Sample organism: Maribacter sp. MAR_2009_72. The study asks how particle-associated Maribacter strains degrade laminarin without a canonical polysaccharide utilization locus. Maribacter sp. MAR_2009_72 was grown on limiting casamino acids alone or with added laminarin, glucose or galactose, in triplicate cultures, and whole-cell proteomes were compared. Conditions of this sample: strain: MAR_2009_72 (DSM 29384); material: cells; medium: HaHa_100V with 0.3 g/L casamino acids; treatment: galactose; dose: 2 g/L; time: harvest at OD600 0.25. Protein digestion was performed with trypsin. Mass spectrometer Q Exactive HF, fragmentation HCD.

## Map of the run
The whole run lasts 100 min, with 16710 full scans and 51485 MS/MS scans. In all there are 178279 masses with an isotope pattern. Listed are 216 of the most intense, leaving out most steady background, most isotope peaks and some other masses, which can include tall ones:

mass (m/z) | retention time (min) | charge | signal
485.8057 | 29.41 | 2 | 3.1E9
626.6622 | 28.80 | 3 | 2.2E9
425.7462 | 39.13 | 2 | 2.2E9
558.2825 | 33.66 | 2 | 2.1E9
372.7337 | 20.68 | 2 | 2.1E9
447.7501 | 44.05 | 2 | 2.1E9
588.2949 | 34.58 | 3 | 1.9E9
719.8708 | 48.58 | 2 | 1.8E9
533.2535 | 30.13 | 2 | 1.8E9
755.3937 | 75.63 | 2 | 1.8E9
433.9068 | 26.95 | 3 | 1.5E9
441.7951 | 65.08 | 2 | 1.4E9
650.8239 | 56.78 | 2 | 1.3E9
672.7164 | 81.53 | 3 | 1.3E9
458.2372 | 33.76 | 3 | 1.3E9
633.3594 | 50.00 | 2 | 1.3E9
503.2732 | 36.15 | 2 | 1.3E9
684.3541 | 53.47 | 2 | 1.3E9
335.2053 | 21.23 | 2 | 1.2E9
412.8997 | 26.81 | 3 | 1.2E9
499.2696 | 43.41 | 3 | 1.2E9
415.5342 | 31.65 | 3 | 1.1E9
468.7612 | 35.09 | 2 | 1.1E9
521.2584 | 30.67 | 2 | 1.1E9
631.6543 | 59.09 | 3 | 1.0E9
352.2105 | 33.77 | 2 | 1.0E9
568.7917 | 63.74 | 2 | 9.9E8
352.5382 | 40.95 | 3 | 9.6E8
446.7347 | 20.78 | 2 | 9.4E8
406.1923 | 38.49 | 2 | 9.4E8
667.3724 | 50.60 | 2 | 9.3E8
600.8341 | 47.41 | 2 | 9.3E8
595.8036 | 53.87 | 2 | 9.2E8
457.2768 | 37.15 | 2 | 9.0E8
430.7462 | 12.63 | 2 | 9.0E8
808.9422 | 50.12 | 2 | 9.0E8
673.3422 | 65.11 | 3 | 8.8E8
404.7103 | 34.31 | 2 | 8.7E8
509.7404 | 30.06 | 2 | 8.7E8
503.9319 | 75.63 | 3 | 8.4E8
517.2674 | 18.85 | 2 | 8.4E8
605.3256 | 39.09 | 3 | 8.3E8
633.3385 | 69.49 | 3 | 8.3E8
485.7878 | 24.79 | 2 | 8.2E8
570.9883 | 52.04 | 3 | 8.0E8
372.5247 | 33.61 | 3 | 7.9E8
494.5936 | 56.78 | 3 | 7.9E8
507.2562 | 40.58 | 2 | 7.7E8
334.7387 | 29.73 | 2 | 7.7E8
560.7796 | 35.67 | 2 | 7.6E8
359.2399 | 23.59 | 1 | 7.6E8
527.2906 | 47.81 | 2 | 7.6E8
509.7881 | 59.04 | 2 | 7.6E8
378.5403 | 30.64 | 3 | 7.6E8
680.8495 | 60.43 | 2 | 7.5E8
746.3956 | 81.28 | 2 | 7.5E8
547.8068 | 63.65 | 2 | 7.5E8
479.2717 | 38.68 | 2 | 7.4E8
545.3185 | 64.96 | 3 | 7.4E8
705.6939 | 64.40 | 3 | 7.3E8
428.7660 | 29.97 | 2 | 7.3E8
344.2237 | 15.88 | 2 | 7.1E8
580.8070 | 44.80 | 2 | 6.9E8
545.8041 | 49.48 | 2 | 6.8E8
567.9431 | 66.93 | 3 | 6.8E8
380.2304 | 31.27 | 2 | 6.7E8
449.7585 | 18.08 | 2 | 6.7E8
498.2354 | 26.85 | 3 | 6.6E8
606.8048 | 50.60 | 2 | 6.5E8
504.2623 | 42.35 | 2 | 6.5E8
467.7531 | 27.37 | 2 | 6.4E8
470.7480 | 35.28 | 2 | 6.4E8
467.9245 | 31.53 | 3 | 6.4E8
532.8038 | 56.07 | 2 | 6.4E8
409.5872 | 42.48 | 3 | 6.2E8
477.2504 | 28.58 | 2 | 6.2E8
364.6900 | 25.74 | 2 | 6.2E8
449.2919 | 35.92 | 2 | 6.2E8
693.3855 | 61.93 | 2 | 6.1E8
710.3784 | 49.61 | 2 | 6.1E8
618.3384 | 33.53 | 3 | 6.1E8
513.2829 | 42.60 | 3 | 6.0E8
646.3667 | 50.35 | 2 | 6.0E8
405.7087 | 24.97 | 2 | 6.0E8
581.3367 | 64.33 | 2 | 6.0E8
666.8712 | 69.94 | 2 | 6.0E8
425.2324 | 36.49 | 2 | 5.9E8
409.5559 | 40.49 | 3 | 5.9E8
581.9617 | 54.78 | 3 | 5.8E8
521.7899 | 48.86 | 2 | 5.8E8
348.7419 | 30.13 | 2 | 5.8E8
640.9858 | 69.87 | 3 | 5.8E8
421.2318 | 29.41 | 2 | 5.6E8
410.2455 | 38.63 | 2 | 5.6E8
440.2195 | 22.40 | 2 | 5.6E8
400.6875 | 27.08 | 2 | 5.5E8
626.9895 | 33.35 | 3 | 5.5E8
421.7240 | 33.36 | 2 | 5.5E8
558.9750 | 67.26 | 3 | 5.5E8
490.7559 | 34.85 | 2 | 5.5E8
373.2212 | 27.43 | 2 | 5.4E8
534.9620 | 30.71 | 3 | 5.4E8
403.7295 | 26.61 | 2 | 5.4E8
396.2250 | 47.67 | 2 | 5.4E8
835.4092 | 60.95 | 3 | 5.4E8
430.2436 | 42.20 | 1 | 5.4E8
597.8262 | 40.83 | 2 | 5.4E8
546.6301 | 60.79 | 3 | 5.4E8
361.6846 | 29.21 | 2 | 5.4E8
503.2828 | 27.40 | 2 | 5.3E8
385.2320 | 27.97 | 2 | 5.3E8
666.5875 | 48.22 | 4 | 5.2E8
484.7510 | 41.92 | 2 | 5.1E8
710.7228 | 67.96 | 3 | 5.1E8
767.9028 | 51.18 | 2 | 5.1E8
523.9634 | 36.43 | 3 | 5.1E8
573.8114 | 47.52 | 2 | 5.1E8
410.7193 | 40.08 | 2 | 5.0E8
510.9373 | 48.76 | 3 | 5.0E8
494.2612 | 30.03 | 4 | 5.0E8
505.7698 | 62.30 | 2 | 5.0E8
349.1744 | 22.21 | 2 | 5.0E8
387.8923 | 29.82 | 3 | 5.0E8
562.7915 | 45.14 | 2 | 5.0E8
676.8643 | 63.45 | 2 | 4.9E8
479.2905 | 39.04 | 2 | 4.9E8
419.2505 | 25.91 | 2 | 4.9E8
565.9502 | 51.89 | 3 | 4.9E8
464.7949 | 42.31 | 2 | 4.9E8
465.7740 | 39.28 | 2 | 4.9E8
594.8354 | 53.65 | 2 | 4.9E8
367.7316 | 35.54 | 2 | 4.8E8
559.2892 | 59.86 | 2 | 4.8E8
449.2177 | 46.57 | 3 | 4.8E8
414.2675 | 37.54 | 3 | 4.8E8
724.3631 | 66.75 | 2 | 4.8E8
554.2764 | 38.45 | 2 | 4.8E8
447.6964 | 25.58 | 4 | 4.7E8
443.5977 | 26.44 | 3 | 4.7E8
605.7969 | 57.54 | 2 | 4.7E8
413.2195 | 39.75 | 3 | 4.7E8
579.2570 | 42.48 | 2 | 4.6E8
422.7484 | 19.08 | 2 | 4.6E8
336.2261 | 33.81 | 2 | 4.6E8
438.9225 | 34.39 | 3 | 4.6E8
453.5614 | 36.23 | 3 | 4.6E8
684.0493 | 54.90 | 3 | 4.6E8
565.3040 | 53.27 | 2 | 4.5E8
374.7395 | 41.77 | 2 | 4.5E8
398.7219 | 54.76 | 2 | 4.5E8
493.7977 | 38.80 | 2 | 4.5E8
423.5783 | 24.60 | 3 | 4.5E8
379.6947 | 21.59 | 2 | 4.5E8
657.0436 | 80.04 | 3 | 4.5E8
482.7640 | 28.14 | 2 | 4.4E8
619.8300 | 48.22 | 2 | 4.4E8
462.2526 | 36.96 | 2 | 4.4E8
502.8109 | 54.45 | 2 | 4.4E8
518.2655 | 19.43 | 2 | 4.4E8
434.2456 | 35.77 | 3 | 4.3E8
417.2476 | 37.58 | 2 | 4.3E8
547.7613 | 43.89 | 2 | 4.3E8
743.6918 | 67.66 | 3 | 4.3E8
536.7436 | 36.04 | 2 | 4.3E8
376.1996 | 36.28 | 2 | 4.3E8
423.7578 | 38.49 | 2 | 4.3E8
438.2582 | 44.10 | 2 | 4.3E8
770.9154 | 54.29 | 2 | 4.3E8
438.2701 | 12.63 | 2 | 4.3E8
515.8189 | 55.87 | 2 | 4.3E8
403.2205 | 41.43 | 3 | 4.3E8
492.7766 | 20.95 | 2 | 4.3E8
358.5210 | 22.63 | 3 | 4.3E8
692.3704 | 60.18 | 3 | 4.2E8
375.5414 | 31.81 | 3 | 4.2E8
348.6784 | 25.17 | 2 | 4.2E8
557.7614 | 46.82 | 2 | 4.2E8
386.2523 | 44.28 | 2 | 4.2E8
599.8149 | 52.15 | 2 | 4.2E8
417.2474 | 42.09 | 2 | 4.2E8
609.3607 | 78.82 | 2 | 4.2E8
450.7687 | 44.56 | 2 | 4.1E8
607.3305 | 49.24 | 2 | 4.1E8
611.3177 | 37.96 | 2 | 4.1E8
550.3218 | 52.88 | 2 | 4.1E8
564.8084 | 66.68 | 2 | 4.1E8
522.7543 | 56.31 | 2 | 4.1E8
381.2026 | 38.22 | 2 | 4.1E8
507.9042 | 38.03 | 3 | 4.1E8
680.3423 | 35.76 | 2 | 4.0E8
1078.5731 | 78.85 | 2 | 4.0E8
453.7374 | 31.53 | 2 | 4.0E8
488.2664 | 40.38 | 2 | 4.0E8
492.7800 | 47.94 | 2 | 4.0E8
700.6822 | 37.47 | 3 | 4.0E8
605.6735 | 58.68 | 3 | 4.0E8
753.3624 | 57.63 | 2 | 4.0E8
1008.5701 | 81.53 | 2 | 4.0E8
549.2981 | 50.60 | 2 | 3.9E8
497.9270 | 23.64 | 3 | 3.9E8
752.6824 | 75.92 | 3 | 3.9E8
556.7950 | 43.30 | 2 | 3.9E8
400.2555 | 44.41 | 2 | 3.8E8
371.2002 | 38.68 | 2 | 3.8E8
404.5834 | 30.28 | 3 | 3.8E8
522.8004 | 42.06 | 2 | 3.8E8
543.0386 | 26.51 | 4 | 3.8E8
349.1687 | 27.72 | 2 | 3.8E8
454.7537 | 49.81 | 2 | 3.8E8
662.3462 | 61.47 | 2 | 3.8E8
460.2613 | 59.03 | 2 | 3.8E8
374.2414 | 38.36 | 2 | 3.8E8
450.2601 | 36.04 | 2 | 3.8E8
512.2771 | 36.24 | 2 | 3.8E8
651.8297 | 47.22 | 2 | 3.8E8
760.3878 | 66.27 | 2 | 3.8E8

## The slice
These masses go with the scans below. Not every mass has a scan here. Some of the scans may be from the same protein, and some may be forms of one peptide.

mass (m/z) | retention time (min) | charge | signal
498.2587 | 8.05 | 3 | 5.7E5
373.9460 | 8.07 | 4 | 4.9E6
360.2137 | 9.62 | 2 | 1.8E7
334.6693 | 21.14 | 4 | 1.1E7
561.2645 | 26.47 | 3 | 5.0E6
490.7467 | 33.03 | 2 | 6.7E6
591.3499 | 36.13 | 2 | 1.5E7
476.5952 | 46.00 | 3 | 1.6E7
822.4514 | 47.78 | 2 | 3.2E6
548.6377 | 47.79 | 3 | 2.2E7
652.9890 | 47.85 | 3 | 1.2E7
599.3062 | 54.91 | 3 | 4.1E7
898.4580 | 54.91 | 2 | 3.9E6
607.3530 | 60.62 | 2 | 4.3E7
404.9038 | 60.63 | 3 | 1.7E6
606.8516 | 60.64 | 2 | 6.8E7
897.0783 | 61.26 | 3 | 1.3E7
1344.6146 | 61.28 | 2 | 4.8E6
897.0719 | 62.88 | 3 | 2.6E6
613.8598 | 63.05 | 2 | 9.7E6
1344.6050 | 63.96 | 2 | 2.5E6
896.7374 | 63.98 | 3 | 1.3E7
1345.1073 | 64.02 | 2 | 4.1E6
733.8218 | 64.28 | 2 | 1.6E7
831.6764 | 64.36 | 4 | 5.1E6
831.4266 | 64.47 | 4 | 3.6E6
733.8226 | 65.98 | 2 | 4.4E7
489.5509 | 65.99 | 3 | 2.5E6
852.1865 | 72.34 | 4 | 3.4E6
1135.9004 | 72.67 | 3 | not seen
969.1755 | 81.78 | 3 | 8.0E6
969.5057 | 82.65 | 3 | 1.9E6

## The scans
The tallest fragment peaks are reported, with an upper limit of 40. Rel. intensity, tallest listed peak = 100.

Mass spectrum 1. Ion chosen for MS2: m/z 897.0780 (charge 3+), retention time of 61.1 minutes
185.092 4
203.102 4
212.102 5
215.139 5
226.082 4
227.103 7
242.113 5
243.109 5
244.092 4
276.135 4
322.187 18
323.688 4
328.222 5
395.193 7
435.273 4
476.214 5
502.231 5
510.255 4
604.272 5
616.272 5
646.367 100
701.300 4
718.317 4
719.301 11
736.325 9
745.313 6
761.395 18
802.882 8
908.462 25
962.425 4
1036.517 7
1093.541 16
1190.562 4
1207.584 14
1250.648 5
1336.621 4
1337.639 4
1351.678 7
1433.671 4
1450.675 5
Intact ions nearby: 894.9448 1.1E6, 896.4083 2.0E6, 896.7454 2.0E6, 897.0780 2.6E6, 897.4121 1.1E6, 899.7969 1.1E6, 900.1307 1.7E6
Peak assignments: 322.187 y2 +FR, 435.273 y3 +I, 646.367 y5 +PN, 323.688 y5^2, 761.395 y6 +D, 908.462 y7 +F, 1036.517 y8 +Q, 1093.541 y9 +G, 1207.584 y10 +N, 1336.621 y11 +E, 1450.675 y12 +N, 203.102 b2 +TT, 736.325 b7, 962.425 b9 +PE, 510.255 y8-NH3^2, 1190.562 y10-NH3, 185.092 b2-H2O, 242.113 b3-H2O, 476.214 b5-H2O, 604.272 b6-H2O, 718.317 b7-H2O, 719.301 b7-NH3, 212.102 internal NP, 226.082 internal NE-H2O, 227.103 internal PE, 243.109 internal QN, 244.092 internal NE, 276.135 internal FQ, 502.231 internal PEFQ, 616.272 internal PEFQN, 745.313 internal PEFQNE
What it could be:
#1 TTGYAQNPEFQNENGQFDPNIFR as its M+2 isotope (prob. 0.98)

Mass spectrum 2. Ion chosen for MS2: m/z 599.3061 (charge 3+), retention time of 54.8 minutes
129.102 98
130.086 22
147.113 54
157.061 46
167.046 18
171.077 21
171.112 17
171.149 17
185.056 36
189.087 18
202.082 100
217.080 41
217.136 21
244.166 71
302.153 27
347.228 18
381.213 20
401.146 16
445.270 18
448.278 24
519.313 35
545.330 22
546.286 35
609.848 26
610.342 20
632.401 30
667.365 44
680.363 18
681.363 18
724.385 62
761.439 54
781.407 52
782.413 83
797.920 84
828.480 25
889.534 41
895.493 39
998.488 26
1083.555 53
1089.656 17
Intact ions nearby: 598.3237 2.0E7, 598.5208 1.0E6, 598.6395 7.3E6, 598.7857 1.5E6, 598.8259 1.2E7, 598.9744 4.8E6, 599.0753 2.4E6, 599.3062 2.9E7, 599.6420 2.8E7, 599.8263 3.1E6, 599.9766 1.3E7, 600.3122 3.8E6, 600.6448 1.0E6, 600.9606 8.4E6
Peak assignments: 147.113 y1 +K, 347.228 y3 +SI, 448.278 y4 +T, 519.313 y5 +A, 632.401 y6 +L, 761.439 y7 +E, 889.534 y8 +K, 445.270 y8^2, 1089.656 y10 +SI, 545.330 y10^2, 609.848 y11^2 +E, 667.365 y12^2 +D, 724.385 y13^2 +N, 797.920 y14^2 +F, 202.082 b2 +SN, 129.102 y1-H2O, 130.086 y1-NH3, 185.056 b2-NH3, 171.077 internal TS-H2O, 189.087 internal TS, 217.080 internal ES
What it could be:
#1 SNFNDESIKELATSIK (prob. 0.99)

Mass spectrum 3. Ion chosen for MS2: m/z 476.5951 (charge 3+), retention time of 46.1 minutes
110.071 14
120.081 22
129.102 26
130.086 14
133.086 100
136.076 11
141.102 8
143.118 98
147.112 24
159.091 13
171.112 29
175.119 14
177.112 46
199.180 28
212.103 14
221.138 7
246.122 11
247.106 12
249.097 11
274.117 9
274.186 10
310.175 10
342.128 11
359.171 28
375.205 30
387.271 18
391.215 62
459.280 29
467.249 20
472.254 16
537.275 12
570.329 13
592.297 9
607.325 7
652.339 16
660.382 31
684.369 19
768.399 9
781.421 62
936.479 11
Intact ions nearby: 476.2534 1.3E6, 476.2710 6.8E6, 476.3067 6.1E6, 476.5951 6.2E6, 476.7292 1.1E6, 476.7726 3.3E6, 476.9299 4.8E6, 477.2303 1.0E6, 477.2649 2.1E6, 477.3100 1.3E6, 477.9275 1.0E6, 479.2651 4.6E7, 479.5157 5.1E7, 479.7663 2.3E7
Peak assignments: 147.112 y1 +K, 375.205 y3 +PM, 660.382 y6 +IAT, 936.479 y8 +FE, 537.275 y9^2 +H, 768.399 b6, 129.102 y1-H2O, 130.086 y1-NH3, 592.297 y10-H2O^2, 199.180 a2, 110.071 imm(H), 120.081 imm(F)
What it could be:
#1 LLQHFEIATPMK (prob. 0.90)

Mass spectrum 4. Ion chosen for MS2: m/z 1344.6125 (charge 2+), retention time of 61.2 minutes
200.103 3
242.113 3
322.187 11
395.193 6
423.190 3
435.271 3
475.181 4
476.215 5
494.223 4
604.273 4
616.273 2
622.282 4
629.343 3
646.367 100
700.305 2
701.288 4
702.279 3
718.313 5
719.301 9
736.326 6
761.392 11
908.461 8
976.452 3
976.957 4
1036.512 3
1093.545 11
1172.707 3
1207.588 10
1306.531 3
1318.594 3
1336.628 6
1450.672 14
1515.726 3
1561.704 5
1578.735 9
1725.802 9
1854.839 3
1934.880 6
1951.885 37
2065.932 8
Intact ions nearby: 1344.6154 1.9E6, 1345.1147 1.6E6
Peak assignments: 322.187 y2 +FR, 435.271 y3 +I, 646.367 y5 +PN, 761.392 y6 +D, 908.461 y7 +F, 1036.512 y8 +Q, 1093.545 y9 +G, 1207.588 y10 +N, 1336.628 y11 +E, 1450.672 y12 +N, 1578.735 y13 +Q, 1725.802 y14 +F, 1854.839 y15 +E, 1951.885 y16 +P, 976.452 y16^2, 2065.932 y17 +N, 423.190 b4, 494.223 b5 +A, 622.282 b6 +Q, 736.326 b7 +N, 629.343 y5-NH3, 1561.704 y13-NH3, 1934.880 y16-NH3, 242.113 b3-H2O, 476.215 b5-H2O, 604.273 b6-H2O, 718.313 b7-H2O, 719.301 b7-NH3, 395.193 a4, 200.103 internal AQ, 616.273 internal PEFQN, 976.957 y16^2 13C
What it could be:
#1 TTGYAQNPEFQNENGQFDPNIFR as its M+1 isotope (prob. 0.99)

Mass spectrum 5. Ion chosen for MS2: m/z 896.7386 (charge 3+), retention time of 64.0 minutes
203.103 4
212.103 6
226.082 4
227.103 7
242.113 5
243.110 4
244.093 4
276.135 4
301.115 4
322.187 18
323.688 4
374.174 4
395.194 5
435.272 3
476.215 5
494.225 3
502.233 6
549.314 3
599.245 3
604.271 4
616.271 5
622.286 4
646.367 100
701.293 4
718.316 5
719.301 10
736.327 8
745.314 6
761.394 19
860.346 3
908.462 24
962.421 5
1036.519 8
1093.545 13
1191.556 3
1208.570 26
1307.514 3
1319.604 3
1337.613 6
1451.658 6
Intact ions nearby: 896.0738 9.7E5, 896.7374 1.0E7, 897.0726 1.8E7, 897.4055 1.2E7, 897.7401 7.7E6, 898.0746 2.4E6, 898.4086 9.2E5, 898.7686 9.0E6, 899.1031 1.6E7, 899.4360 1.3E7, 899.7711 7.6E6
Peak assignments: 322.187 y2 +FR, 435.272 y3 +I, 549.314 y4 +N, 646.367 y5 +P, 323.688 y5^2, 761.394 y6 +D, 908.462 y7 +F, 1036.519 y8 +Q, 1093.545 y9 +G, 1208.570 y10 +N[Deamidated], 1337.613 y11 +E, 1451.658 y12 +N, 203.103 b2 +TT, 494.225 b5 +GYA, 622.286 b6 +Q, 736.327 b7 +N, 962.421 b9 +PE, 1319.604 y11-H2O, 242.113 b3-H2O, 476.215 b5-H2O, 604.271 b6-H2O, 718.316 b7-H2O, 719.301 b7-NH3, 212.103 internal NP, 226.082 internal NE-H2O, 227.103 internal PE, 243.110 internal QN, 244.093 internal NE, 276.135 internal FQ, 301.115 internal N[Deamidated]GQ, 374.174 internal PEF, 502.233 internal PEFQ, 616.271 internal PEFQN, 745.314 internal PEFQNE
What it could be:
#1 TTGYAQNPEFQNEN[Deamidated]GQFDPNIFR (prob. 0.99)

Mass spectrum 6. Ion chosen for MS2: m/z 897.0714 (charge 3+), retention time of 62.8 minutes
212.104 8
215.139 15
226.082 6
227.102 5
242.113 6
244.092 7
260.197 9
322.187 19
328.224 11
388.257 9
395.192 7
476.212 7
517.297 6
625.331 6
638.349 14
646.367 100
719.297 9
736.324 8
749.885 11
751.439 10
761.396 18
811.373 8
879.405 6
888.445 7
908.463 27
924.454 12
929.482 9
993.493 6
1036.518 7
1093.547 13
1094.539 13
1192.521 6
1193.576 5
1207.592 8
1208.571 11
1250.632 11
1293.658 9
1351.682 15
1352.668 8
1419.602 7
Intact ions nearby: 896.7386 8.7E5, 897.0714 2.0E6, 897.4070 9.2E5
Peak assignments: 322.187 y2 +FR, 646.367 y5 +PNI, 761.396 y6 +D, 908.463 y7 +F, 1036.518 y8 +Q, 1093.547 y9 +G, 1208.571 y10 +N[Deamidated], 736.324 b7, 242.113 b3-H2O, 476.212 b5-H2O, 719.297 b7-NH3, 212.104 internal NP, 226.082 internal NE-H2O, 227.102 internal PE, 244.092 internal NE
What it could be:
#1 TTGYAQNPEFQNEN[Deamidated]GQFDPNIFR as its M+1 isotope (prob. 0.75)
#2 TTGYAQNPEFQN[Deamidated]ENGQFDPNIFR as its M+1 isotope (prob. 0.10)

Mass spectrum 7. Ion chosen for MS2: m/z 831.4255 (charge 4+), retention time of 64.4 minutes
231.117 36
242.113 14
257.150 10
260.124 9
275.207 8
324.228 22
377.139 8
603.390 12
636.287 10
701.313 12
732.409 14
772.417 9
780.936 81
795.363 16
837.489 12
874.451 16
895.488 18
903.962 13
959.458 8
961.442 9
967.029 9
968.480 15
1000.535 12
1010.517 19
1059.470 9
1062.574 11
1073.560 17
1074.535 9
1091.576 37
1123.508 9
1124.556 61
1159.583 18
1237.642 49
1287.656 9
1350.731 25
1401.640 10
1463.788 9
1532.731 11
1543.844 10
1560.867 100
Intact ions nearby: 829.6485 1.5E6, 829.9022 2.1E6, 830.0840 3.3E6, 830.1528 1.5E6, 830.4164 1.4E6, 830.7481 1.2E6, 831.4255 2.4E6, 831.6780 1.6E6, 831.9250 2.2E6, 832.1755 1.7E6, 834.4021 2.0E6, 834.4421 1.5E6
Peak assignments: 275.207 y2 +KK, 603.390 y5 +SQI, 895.488 y7 +YE, 1010.517 y8 +D, 1124.556 y9 +N, 1237.642 y10 +L, 1350.731 y11 +L, 732.409 y12^2 +L, 1560.867 y13 +P, 780.936 y13^2, 837.489 y14^2 +L, 967.029 y17^2 +SAT, 231.117 b2 +VM, 1543.844 y13-NH3, 772.417 y13-NH3^2, 636.287 b11-H2O^2, 242.113 internal TSA-H2O, 260.124 internal TSA, 324.228 internal LPL
What it could be:
#1 VMMNIQHYGNTTSATLPLLLNDYESQIKK (prob. 0.90)

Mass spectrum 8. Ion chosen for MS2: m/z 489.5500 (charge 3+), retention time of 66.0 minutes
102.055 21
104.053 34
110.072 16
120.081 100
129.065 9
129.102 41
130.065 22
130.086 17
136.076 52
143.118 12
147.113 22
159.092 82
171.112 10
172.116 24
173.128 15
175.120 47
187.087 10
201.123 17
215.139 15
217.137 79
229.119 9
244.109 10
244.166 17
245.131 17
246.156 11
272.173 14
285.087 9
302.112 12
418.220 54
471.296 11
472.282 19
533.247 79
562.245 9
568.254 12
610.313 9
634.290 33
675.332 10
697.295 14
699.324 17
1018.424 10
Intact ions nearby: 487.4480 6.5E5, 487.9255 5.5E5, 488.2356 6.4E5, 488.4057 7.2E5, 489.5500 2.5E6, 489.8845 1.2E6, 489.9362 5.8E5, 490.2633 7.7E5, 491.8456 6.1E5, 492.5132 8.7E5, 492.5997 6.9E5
Peak assignments: 175.120 y1 +R, 418.220 y3 +GW, 533.247 y4 +N[Deamidated], 634.290 y5 +T, 245.131 b2 +ML, 1018.424 y9-H2O, 217.137 a2, 244.109 internal GW, 302.112 internal WD, 102.055 imm(E), 104.053 imm(M), 159.092 imm(W)
What it could be:
#1 MLWDGETTN[Deamidated]GWR (prob. 0.85)

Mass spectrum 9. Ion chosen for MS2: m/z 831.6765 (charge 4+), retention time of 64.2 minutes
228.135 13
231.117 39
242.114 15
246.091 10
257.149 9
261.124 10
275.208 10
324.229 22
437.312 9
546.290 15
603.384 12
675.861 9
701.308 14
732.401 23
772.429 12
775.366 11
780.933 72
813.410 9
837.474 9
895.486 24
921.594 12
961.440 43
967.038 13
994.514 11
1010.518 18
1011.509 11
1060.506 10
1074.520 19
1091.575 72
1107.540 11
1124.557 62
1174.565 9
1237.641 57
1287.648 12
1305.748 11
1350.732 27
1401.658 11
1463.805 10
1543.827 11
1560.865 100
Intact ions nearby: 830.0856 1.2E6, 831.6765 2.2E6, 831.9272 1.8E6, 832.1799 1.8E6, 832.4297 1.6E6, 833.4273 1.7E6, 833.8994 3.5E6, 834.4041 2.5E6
Peak assignments: 275.208 y2 +KK, 603.384 y5 +SQI, 895.486 y7 +YE, 1010.518 y8 +D, 1124.557 y9 +N, 1237.641 y10 +L, 1350.732 y11 +L, 675.861 y11^2, 1463.805 y12 +L, 732.401 y12^2, 1560.865 y13 +P, 780.933 y13^2, 837.474 y14^2 +L, 967.038 y17^2 +SAT, 231.117 b2 +VM, 1107.540 y9-NH3, 1543.827 y13-NH3, 772.429 y13-NH3^2, 228.135 internal NI, 246.091 internal MN, 324.229 internal LPL, 437.312 internal LPLL
What it could be:
#1 VMMNIQHYGNTTSATLPLLLNDYESQIKK as its M+1 isotope (prob. 0.75)
#2 VMMN[Deamidated]IQHYGNTTSATLPLLLNDYESQIKK (prob. 0.05)
The 1 Da shift has two readings: isotope or deamidation.

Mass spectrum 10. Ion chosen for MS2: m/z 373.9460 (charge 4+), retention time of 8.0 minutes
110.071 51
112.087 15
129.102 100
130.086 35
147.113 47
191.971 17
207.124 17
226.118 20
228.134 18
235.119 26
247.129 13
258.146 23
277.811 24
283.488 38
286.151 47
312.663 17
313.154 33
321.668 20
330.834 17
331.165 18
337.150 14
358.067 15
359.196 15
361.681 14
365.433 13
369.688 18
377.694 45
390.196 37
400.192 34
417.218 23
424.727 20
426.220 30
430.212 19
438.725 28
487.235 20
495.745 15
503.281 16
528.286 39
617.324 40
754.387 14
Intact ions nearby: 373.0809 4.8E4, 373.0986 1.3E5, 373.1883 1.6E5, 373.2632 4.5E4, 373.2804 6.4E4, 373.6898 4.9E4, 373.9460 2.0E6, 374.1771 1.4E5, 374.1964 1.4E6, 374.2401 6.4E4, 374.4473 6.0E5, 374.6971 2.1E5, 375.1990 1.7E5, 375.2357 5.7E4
Peak assignments: 147.113 y1 +K, 390.196 y3 +NE, 503.281 y4 +I, 617.324 y5 +N, 754.387 y6 +H, 377.694 y6^2, 426.220 y7^2 +P, 286.151 b2 +RE, 400.192 b3 +N, 528.286 b4 +K, 321.668 b5^2 +N, 247.129 b6^3 +P, 438.725 b7^2 +H, 495.745 b8^2 +N, 330.834 b8^3, 129.102 y1-H2O, 130.086 y1-NH3, 258.146 y2-H2O, 417.218 y7-H2O^2, 312.663 b5-H2O^2, 313.154 b5-NH3^2, 361.681 b6-NH3^2, 430.212 b7-NH3^2, 487.235 b8-NH3^2, 369.688 parent-NH3^4, 207.124 internal PH-CO, 228.134 internal NI, 235.119 internal PH, 110.071 imm(H), 112.087 imm(R-NH3)
What it could be:
#1 RENKNPHNINEK (prob. 0.99)
Protein: Translation initiation factor IF-3 (infC, A0A223V0T0, Maribacter cobaltidurans)

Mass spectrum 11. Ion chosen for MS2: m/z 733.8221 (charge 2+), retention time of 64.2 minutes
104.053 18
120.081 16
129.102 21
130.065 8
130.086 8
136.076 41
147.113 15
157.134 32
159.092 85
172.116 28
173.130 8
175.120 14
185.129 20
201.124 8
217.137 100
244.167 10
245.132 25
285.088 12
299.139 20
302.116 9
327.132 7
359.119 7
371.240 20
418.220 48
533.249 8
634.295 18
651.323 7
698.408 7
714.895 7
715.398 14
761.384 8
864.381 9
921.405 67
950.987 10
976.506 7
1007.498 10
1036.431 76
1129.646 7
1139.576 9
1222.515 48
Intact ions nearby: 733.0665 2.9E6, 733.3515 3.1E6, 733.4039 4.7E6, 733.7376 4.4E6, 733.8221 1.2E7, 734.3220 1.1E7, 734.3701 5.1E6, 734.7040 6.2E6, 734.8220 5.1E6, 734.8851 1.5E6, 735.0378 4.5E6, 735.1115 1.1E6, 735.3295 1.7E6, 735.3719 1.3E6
The same neutral mass as scan 8, at another charge, but 2 min earlier. Shared peaks include that scan's b2, y1, y3, y4 and y5.
Peak assignments: 175.120 y1 +R, 418.220 y3 +GW, 533.249 y4 +N[Deamidated], 634.295 y5 +T, 864.381 y7 +ET, 921.405 y8 +G, 1036.431 y9 +D, 1222.515 y10 +W, 245.132 b2 +ML, 217.137 a2, 302.116 internal WD, 104.053 imm(M), 159.092 imm(W)
What it could be:
#1 MLWDGETTN[Deamidated]GWR (prob. 0.99)

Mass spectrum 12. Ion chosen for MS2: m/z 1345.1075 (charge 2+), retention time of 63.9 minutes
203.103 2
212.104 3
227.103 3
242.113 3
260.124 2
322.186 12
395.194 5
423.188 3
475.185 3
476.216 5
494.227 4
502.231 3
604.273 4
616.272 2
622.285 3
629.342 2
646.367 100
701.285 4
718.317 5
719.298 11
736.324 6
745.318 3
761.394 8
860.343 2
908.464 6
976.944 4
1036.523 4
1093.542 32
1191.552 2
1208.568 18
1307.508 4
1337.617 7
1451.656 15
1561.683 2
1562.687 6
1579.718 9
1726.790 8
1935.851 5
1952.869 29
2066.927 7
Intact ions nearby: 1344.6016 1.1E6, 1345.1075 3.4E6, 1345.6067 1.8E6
Peak assignments: 322.186 y2 +FR, 646.367 y5 +PNI, 761.394 y6 +D, 908.464 y7 +F, 1036.523 y8 +Q, 1093.542 y9 +G, 1208.568 y10 +N[Deamidated], 1337.617 y11 +E, 1451.656 y12 +N, 1579.718 y13 +Q, 1726.790 y14 +F, 1952.869 y16 +PE, 976.944 y16^2, 2066.927 y17 +N, 203.103 b2 +TT, 260.124 b3 +G, 423.188 b4 +Y, 494.227 b5 +A, 622.285 b6 +Q, 736.324 b7 +N, 629.342 y5-NH3, 1191.552 y10-NH3, 1562.687 y13-NH3, 1935.851 y16-NH3, 242.113 b3-H2O, 476.216 b5-H2O, 604.273 b6-H2O, 718.317 b7-H2O, 719.298 b7-NH3, 395.194 a4, 212.104 internal NP, 227.103 internal PE, 502.231 internal PEFQ, 616.272 internal PEFQN, 745.318 internal PEFQNE
What it could be:
#1 TTGYAQNPEFQNEN[Deamidated]GQFDPNIFR as its M+1 isotope (prob. 0.90)

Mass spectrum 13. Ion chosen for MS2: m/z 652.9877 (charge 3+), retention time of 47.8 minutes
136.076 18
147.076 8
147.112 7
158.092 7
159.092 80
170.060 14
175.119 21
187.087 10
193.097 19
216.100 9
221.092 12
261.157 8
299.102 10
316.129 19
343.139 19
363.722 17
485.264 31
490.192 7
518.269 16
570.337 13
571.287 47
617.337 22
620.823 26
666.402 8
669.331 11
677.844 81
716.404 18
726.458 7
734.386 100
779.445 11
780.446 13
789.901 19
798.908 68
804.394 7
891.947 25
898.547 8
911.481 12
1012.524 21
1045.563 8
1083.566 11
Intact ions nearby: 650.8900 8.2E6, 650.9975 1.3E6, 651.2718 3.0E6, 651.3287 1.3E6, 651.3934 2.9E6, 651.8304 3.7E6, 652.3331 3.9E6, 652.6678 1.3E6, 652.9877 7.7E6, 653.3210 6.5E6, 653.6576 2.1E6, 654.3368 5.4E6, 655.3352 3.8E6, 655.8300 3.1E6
Peak assignments: 175.119 y1 +R, 570.337 y5, 363.722 y6^2 +R, 485.264 y8^2 +QD, 571.287 y10^2 +GD, 620.823 y11^2 +V, 677.844 y12^2 +N, 734.386 y13^2 +L, 798.908 y14^2 +E, 891.947 y15^2 +W, 490.192 b4, 158.092 y1-NH3, 669.331 y12-NH3^2, 789.901 y14-H2O^2, 343.139 b3-H2O, 147.076 a2, 316.129 internal WE, 159.092 imm(W)
What it could be:
#1 SSWELNVGDQDRPLGQR (prob. 0.99)

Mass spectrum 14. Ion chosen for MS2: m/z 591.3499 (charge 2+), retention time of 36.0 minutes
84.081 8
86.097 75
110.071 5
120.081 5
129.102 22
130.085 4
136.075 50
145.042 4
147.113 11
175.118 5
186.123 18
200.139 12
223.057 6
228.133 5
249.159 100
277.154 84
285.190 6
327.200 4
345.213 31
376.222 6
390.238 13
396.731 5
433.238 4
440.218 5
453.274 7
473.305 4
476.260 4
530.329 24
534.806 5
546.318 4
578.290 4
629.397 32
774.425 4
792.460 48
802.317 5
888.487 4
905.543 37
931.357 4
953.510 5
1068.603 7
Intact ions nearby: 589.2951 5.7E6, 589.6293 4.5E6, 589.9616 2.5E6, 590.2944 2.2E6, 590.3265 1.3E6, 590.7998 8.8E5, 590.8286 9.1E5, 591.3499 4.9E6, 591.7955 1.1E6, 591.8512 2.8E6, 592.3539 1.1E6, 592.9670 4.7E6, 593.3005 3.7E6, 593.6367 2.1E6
Peak assignments: 147.113 y1 +K, 792.460 y7, 396.731 y7^2, 905.543 y8 +I, 453.274 y8^2, 1068.603 y9 +Y, 534.806 y9^2, 277.154 b2 +IY, 390.238 b3 +I, 129.102 y1-H2O, 130.085 y1-NH3, 186.123 y2-H2O, 249.159 a2, 84.081 imm(K-NH3), 86.097 imm(L/I), 120.081 imm(F), 136.075 imm(Y)
What it could be:
#1 IYILKEFAGK (prob. 0.70)
Protein: Acetyltransferase (GNAT) family protein (SAMN05192545_2293, A0ABY0UM13, Maribacter dokdonensis), if the peptide is right

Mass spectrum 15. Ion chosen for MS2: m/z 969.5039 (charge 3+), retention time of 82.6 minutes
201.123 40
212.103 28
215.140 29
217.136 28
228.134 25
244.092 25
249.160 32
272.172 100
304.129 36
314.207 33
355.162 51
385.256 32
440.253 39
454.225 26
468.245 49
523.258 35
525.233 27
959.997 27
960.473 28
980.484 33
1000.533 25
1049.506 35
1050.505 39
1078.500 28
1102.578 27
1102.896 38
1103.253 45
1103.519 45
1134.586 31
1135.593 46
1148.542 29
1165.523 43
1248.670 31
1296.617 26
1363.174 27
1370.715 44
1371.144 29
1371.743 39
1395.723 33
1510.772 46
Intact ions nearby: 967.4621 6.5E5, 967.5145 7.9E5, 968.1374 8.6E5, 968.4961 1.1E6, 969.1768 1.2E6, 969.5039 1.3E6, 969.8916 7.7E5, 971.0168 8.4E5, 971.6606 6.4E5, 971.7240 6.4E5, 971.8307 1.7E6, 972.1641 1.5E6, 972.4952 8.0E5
Peak assignments: 1078.500 y10, 1165.523 y11 +S, 201.123 b2 +SL, 314.207 b3 +L
What it could be:
#1 SLLLSALFPNIEITNLSNSDDAQVMAK as its M+2 isotope (prob. 0.25)
#2 SLLLSALFPN[Deamidated]IEITNLSNSDDAQVMAK as its M+1 isotope (prob. 0.15)
#3 SLLLSALFPNIEITN[Deamidated]LSNSDDAQVMAK as its M+1 isotope (prob. 0.15)
The 1 Da shift has two readings: isotope or deamidation.

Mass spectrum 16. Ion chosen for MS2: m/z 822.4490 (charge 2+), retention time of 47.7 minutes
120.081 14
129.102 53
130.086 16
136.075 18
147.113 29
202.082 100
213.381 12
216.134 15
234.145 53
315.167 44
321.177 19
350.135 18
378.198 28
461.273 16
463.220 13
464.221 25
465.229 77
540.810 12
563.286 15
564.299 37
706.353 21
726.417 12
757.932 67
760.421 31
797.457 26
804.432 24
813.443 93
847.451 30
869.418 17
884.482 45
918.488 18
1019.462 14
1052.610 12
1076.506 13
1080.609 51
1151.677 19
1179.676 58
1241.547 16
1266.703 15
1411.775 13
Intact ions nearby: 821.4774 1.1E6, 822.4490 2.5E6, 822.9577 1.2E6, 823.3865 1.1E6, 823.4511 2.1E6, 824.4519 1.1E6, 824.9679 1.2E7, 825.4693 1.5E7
Peak assignments: 147.113 y1 +K, 234.145 y2 +S, 321.177 y3 +S, 378.198 y4 +G, 465.229 y5 +S, 564.299 y6 +V, 760.421 y8 +PV, 847.451 y9 +S, 918.488 y10 +A, 757.932 y15^2, 726.417 b6, 797.457 b7 +A, 884.482 b8 +S, 1080.609 b10 +PV, 540.810 b10^2, 1179.676 b11 +V, 1266.703 b12 +S, 129.102 y1-H2O, 130.086 y1-NH3, 216.134 y2-H2O, 1052.610 a10, 1151.677 a11, 813.443 parent-H2O^2
What it could be:
#1 ELRDVLASPVVSGSSK (prob. 0.98)

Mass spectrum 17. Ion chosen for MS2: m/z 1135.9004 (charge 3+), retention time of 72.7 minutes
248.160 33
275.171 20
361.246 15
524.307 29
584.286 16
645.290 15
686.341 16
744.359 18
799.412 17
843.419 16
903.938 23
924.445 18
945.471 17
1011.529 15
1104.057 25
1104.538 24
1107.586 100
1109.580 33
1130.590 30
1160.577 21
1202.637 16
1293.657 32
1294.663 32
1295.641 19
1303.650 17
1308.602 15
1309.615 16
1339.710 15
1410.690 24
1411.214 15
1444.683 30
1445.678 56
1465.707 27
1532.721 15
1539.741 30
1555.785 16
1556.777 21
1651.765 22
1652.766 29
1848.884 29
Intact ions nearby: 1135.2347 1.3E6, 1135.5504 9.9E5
Peak assignments: 275.171 y3 +AGK, 1130.590 y11, 1160.577 y21^2, 799.412 b7, 1444.683 b26^2, 1465.707 y27-NH3^2, 1556.777 b28-NH3^2
What it could be:
#1 VLEDKDVDAVFIATPEHWHAPMAIMALQAGK as its M+2 isotope (prob. 0.50)

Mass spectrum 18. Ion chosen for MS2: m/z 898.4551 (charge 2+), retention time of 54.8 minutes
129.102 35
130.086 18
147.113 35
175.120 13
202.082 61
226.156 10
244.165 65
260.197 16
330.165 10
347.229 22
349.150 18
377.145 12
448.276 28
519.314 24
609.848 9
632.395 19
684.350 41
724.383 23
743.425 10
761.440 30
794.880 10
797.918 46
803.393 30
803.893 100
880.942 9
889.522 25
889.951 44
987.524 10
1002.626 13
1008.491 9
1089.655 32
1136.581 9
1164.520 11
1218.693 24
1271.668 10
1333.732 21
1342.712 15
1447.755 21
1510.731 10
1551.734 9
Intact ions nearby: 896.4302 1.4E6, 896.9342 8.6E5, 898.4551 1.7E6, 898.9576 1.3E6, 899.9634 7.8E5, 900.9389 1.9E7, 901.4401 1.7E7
The same neutral mass as scan 2, at another charge and at about the same time. Shared peaks include that scan's y5, y6, y7, y8, y10, y11^2, y13^2 and y14^2.
Peak assignments: 147.113 y1 +K, 260.197 y2 +I, 347.229 y3 +S, 448.276 y4 +T, 519.314 y5 +A, 632.395 y6 +L, 761.440 y7 +E, 889.522 y8 +K, 1002.626 y9 +I, 1089.655 y10 +S, 1218.693 y11 +E, 609.848 y11^2, 1333.732 y12 +D, 1447.755 y13 +N, 724.383 y13^2, 797.918 y14^2 +F, 202.082 b2 +SN, 349.150 b3 +F, 1164.520 b10, 129.102 y1-H2O, 130.086 y1-NH3, 743.425 y7-H2O, 889.951 parent-NH3^2, 330.165 internal ESI, 377.145 internal FND
What it could be:
#1 SNFNDESIKELATSIK (prob. 0.99)

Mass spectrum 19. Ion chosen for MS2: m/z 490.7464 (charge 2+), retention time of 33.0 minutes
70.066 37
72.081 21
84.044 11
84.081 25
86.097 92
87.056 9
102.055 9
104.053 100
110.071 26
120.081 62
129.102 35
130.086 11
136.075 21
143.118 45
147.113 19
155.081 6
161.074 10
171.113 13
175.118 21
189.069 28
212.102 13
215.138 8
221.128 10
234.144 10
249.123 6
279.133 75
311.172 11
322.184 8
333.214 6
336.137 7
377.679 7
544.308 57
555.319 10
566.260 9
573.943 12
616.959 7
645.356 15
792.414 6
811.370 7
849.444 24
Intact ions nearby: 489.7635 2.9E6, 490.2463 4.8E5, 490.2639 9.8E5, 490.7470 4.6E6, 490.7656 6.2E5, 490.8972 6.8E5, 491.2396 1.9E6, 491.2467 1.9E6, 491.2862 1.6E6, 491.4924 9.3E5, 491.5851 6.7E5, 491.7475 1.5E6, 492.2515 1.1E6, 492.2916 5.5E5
Peak assignments: 147.113 y1 +K, 234.144 y2 +S, 333.214 y3 +V, 544.308 y5 +PN, 645.356 y6 +T, 849.444 y8 +GF, 189.069 b2 +MG, 336.137 b3 +F, 129.102 y1-H2O, 130.086 y1-NH3, 161.074 a2, 212.102 internal PN, 221.128 internal FT-CO, 249.123 internal FT, 311.172 internal PNV, 70.066 imm(P), 72.081 imm(V), 84.081 imm(K-NH3), 87.056 imm(N), 104.053 imm(M), 120.081 imm(F)
What it could be:
#1 MGFTPNVSK (prob. 0.99)

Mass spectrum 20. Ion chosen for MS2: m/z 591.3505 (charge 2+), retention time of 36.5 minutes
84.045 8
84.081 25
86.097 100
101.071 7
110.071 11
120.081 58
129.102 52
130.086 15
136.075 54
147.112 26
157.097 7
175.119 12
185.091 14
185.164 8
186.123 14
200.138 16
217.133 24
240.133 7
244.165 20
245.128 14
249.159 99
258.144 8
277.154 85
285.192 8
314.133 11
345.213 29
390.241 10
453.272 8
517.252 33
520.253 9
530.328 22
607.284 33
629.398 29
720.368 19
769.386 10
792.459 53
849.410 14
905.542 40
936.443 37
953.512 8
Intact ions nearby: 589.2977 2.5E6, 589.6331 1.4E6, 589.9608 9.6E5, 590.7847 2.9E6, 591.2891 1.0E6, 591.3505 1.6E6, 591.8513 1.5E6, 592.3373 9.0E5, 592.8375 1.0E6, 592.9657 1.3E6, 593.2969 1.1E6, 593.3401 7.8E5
Peak assignments: 147.112 y1 +K, 792.459 y7, 905.542 y8 +I, 453.272 y8^2, 277.154 b2 +IY, 390.241 b3 +I, 129.102 y1-H2O, 130.086 y1-NH3, 186.123 y2-H2O, 258.144 y3-NH3, 249.159 a2, 84.045 imm(E-H2O), 84.081 imm(K-NH3), 86.097 imm(L/I), 120.081 imm(F), 136.075 imm(Y)
What it could be:
#1 IYILKEFAGK (prob. 0.50)
Protein: Acetyltransferase (GNAT) family protein (SAMN05192545_2293, A0ABY0UM13, Maribacter dokdonensis), if the peptide is right
Apparently also in the isolation window: FPSEISGGMQK/2 at m/z 590.79, with 245.128 b2, 520.253 y5, 607.284 y6, 720.368 y7, 849.410 y8, 936.443 y9

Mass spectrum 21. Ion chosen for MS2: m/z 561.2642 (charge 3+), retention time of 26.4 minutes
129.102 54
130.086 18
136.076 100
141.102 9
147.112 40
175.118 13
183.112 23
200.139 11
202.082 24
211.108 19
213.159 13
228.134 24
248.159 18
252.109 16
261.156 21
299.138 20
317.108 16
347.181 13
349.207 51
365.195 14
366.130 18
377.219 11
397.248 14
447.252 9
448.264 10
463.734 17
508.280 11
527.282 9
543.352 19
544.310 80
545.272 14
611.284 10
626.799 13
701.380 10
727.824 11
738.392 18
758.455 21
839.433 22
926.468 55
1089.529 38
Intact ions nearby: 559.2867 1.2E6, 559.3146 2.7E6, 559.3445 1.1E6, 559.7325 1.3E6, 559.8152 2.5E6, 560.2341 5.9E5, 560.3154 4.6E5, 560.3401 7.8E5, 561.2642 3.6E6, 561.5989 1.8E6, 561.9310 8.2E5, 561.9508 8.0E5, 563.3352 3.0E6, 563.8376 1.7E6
Peak assignments: 147.112 y1 +K, 261.156 y2 +N, 447.252 y4 +SV, 544.310 y5 +P, 738.392 y7 +GH, 839.433 y8 +T, 926.468 y9 +S, 463.734 y9^2, 1089.529 y10 +Y, 545.272 y10^2, 626.799 y11^2 +Y, 727.824 y13^2 +SD, 228.134 b2 +IN, 129.102 y1-H2O, 130.086 y1-NH3, 527.282 y5-NH3, 211.108 b2-NH3, 200.139 a2, 202.082 internal NS, 317.108 internal NSD, 366.130 internal SDY, 136.076 imm(Y)
What it could be:
#1 INSDYYSTGHPSVNK (prob. 0.99)

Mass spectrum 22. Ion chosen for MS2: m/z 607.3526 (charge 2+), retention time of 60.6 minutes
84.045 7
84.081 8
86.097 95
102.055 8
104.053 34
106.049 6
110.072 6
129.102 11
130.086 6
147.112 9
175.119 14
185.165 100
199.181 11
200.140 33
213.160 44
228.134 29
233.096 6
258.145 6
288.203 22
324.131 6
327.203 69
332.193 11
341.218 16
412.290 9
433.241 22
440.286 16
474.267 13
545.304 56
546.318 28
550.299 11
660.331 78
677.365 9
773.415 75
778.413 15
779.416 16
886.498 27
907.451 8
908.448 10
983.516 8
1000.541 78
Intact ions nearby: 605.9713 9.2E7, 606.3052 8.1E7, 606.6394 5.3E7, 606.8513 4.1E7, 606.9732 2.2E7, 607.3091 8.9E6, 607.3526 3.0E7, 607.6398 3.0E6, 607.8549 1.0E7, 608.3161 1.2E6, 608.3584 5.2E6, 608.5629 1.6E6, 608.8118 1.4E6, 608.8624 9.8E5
Peak assignments: 175.119 y1 +R, 288.203 y2 +L, 474.267 y4 +GE, 545.304 y5 +A, 660.331 y6 +D, 773.415 y7 +L, 886.498 y8 +L, 1000.541 y9 +N, 213.160 b2 +VI, 327.203 b3 +N, 440.286 b4 +L, 983.516 y9-NH3, 185.165 a2, 412.290 a4, 200.140 internal IN-CO, 228.134 internal IN, 341.218 internal INL, 84.045 imm(E-H2O), 86.097 imm(L/I), 102.055 imm(E)
What it could be:
#1 VINLLDAGELR as its M+1 isotope (prob. 0.99)

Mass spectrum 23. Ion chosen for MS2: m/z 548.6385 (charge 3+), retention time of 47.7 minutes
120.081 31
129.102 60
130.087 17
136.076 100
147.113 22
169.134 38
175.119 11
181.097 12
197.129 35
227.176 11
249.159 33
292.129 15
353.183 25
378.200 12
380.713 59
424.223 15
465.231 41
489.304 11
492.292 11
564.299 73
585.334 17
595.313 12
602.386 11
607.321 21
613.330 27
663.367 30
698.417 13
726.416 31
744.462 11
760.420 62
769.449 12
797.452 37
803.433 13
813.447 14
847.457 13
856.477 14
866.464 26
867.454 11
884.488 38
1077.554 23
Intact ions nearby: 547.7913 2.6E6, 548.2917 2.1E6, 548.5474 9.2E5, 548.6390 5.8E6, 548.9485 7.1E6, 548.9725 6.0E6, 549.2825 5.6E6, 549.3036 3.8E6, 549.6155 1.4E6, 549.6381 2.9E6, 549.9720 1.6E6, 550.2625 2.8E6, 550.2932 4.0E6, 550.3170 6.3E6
The same neutral mass as scan 16, at another charge and at about the same time. Shared peaks include that scan's b7, b8, y1, y4, y5, y6, y8 and y9.
Peak assignments: 147.113 y1 +K, 378.200 y4 +GSS, 465.231 y5 +S, 564.299 y6 +V, 663.367 y7 +V, 760.420 y8 +P, 380.713 y8^2, 847.457 y9 +S, 613.330 b5, 726.416 b6 +L, 797.452 b7 +A, 884.488 b8 +S, 129.102 y1-H2O, 130.087 y1-NH3, 867.454 b8-NH3, 585.334 a5, 698.417 a6, 169.134 internal PV-CO, 197.129 internal PV
What it could be:
#1 ELRDVLASPVVSGSSK (prob. 0.99)

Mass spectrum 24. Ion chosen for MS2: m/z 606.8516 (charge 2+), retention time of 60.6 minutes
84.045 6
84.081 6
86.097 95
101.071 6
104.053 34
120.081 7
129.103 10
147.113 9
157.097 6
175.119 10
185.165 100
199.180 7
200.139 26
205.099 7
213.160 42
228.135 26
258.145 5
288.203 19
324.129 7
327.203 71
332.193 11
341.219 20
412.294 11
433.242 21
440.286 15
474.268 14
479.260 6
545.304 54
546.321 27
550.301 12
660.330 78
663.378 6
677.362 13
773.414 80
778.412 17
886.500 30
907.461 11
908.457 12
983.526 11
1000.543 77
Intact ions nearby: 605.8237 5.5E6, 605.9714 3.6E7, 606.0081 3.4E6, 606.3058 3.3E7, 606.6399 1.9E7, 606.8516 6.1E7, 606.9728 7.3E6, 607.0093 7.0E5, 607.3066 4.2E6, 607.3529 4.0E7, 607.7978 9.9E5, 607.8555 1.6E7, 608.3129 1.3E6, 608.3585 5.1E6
Peak assignments: 175.119 y1 +R, 288.203 y2 +L, 474.268 y4 +GE, 545.304 y5 +A, 660.330 y6 +D, 773.414 y7 +L, 886.500 y8 +L, 1000.543 y9 +N, 213.160 b2 +VI, 327.203 b3 +N, 440.286 b4 +L, 185.165 a2, 412.294 a4, 200.139 internal IN-CO, 228.135 internal IN, 341.219 internal INL, 84.045 imm(E-H2O), 86.097 imm(L/I)
What it could be:
#1 VINLLDAGELR (prob. 0.99)
Apparently also in the isolation window: LIDHAIDEMTMITGQK/3 at m/z 605.97, with 147.113 y1, 332.193 y3, 433.242 y4, 479.260 b4, 546.321 y5, 550.301 b5, 663.378 b6, 677.362 y6, 778.412 b7

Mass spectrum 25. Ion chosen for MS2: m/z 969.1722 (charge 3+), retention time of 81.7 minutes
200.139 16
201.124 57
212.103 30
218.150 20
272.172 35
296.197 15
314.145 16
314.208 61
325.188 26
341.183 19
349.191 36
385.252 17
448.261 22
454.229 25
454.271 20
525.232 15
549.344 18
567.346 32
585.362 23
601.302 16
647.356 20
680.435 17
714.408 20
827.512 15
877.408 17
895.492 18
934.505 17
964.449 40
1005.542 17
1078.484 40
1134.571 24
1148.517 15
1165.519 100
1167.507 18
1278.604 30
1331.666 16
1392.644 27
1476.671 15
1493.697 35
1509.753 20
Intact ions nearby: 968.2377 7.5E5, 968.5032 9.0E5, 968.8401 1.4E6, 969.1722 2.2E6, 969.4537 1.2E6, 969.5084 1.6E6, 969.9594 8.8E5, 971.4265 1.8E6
Peak assignments: 218.150 y2 +AK, 349.191 y3 +M, 448.261 y4 +V, 647.356 y6 +AQ, 877.408 y8 +DD, 964.449 y9 +S, 1078.484 y10 +N, 1165.519 y11 +S, 1278.604 y12 +L, 1392.644 y13 +N, 1493.697 y14 +T, 201.124 b2 +SL, 314.208 b3 +L, 585.362 b6 +LSA, 200.139 y2-H2O, 1476.671 y14-NH3, 296.197 b3-H2O, 567.346 b6-H2O, 680.435 b7-H2O, 212.103 internal PN, 325.188 internal PNI, 454.229 internal PNIE
What it could be:
#1 SLLLSALFPNIEITNLSNSDDAQVMAK as its M+1 isotope (prob. 0.90)
#2 SLLLSALFPN[Deamidated]IEITNLSNSDDAQVMAK (prob. 0.05)
The 1 Da shift has two readings: isotope or deamidation.

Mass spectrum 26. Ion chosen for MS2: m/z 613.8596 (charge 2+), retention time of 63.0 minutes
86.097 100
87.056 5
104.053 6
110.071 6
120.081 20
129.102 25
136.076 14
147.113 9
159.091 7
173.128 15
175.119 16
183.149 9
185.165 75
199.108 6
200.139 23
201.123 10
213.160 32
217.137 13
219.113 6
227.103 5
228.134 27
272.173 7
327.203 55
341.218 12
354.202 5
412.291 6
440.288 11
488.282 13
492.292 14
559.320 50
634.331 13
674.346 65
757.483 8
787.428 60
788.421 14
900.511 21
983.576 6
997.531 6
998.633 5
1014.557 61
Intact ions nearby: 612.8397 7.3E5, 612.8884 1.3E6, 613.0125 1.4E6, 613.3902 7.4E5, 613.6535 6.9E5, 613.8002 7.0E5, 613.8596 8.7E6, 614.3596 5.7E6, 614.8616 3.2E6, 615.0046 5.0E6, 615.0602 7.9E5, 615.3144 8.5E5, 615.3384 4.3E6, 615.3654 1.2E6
Compared with scan 24, the neutral mass is about 14.02 Da heavier. The peaks in common include that scan's b2, b3, b4 and y1. Shifted by that mass: that scan's y4 to 488.282, y5 to 559.320, y6 to 674.346, y7 to 787.428, y8 to 900.511.
Peak assignments: 175.119 y1 +R, 488.282 y4 +GE[Methyl]L, 559.320 y5 +A, 674.346 y6 +D, 787.428 y7 +L, 900.511 y8 +L, 1014.557 y9 +N, 213.160 b2 +VI, 327.203 b3 +N, 440.288 b4 +L, 997.531 y9-NH3, 185.165 a2, 412.291 a4, 200.139 internal IN-CO, 228.134 internal IN, 341.218 internal INL, 86.097 imm(L/I), 87.056 imm(N)
What it could be:
#1 VINLLDAGE[Methyl]LR (prob. 0.85)

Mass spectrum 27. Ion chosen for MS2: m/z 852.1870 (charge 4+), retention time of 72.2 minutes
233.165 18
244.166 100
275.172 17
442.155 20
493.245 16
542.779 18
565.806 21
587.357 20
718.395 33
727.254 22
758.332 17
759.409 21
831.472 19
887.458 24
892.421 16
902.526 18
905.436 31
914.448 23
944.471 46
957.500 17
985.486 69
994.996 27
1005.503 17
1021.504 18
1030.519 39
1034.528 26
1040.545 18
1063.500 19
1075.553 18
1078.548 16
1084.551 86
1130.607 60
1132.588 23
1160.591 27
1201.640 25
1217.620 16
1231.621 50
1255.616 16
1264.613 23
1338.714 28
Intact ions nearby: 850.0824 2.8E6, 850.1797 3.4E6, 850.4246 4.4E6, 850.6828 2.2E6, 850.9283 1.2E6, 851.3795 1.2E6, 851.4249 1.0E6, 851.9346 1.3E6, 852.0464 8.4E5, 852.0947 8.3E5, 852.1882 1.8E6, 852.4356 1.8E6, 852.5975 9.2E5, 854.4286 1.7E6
Peak assignments: 275.172 y3 +AGK, 587.357 y6 +ALQ, 718.395 y7 +M, 831.472 y8 +I, 1130.607 y11 +PMA, 565.806 y11^2, 1201.640 y12 +A, 1338.714 y13 +H, 944.471 y17^2, 994.996 y18^2 +T, 1030.519 y19^2 +A, 1160.591 y21^2 +FI, 1021.504 y28^3, 914.448 b8, 985.486 b9 +A, 493.245 b9^2, 1084.551 b10 +V, 542.779 b10^2, 1231.621 b11 +F, 1078.548 y20-NH3^2
What it could be:
#1 VLEDKDVDAVFIATPEHWHAPMAIMALQAGK as its M+2 isotope (prob. 0.99)

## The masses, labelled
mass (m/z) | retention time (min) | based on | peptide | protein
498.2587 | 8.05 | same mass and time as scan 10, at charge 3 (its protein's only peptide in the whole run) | RENKNPHNINEK | infC (rests on one peptide)
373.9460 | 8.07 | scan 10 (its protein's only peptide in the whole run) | RENKNPHNINEK | infC (rests on one peptide)
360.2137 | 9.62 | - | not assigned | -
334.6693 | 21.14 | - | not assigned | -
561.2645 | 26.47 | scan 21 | INSDYYSTGHPSVNK | -
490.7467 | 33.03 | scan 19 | MGFTPNVSK | -
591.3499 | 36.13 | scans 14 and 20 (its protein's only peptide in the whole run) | IYILKEFAGK (uncertain) | Acetyltransferase (GNAT) family protein (A0ABY0UM13), if the peptide is right (rests on one peptide)
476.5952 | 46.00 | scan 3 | LLQHFEIATPMK | -
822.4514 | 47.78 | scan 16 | ELRDVLASPVVSGSSK | -
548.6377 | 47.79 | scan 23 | ELRDVLASPVVSGSSK | -
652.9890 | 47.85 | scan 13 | SSWELNVGDQDRPLGQR | -
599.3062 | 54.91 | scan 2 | SNFNDESIKELATSIK | -
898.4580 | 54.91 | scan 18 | SNFNDESIKELATSIK | -
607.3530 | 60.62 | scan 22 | VINLLDAGELR as its M+1 isotope | -
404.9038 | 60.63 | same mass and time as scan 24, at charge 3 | VINLLDAGELR | -
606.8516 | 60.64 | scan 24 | VINLLDAGELR | -
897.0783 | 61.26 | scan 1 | TTGYAQNPEFQNENGQFDPNIFR as its M+2 isotope | -
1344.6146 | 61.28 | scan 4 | TTGYAQNPEFQNENGQFDPNIFR as its M+1 isotope | -
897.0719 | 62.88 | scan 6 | TTGYAQNPEFQNEN[Deamidated]GQFDPNIFR as its M+1 isotope (uncertain) | -
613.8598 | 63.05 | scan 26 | VINLLDAGE[Methyl]LR | -
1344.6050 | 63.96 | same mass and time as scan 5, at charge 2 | TTGYAQNPEFQNEN[Deamidated]GQFDPNIFR | -
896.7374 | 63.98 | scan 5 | TTGYAQNPEFQNEN[Deamidated]GQFDPNIFR | -
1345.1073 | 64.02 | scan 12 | TTGYAQNPEFQNEN[Deamidated]GQFDPNIFR as its M+1 isotope | -
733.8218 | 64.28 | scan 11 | MLWDGETTN[Deamidated]GWR | -
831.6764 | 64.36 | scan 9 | VMMNIQHYGNTTSATLPLLLNDYESQIKK as its M+1 isotope (uncertain) | -
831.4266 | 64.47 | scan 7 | VMMNIQHYGNTTSATLPLLLNDYESQIKK | -
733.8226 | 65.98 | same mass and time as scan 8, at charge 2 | MLWDGETTN[Deamidated]GWR | -
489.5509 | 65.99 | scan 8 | MLWDGETTN[Deamidated]GWR | -
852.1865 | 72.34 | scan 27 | VLEDKDVDAVFIATPEHWHAPMAIMALQAGK as its M+2 isotope | -
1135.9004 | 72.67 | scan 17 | VLEDKDVDAVFIATPEHWHAPMAIMALQAGK as its M+2 isotope (only a guess) | -
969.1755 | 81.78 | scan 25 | SLLLSALFPNIEITNLSNSDDAQVMAK as its M+1 isotope | -
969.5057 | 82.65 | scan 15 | SLLLSALFPNIEITNLSNSDDAQVMAK as its M+2 isotope (only a guess) | -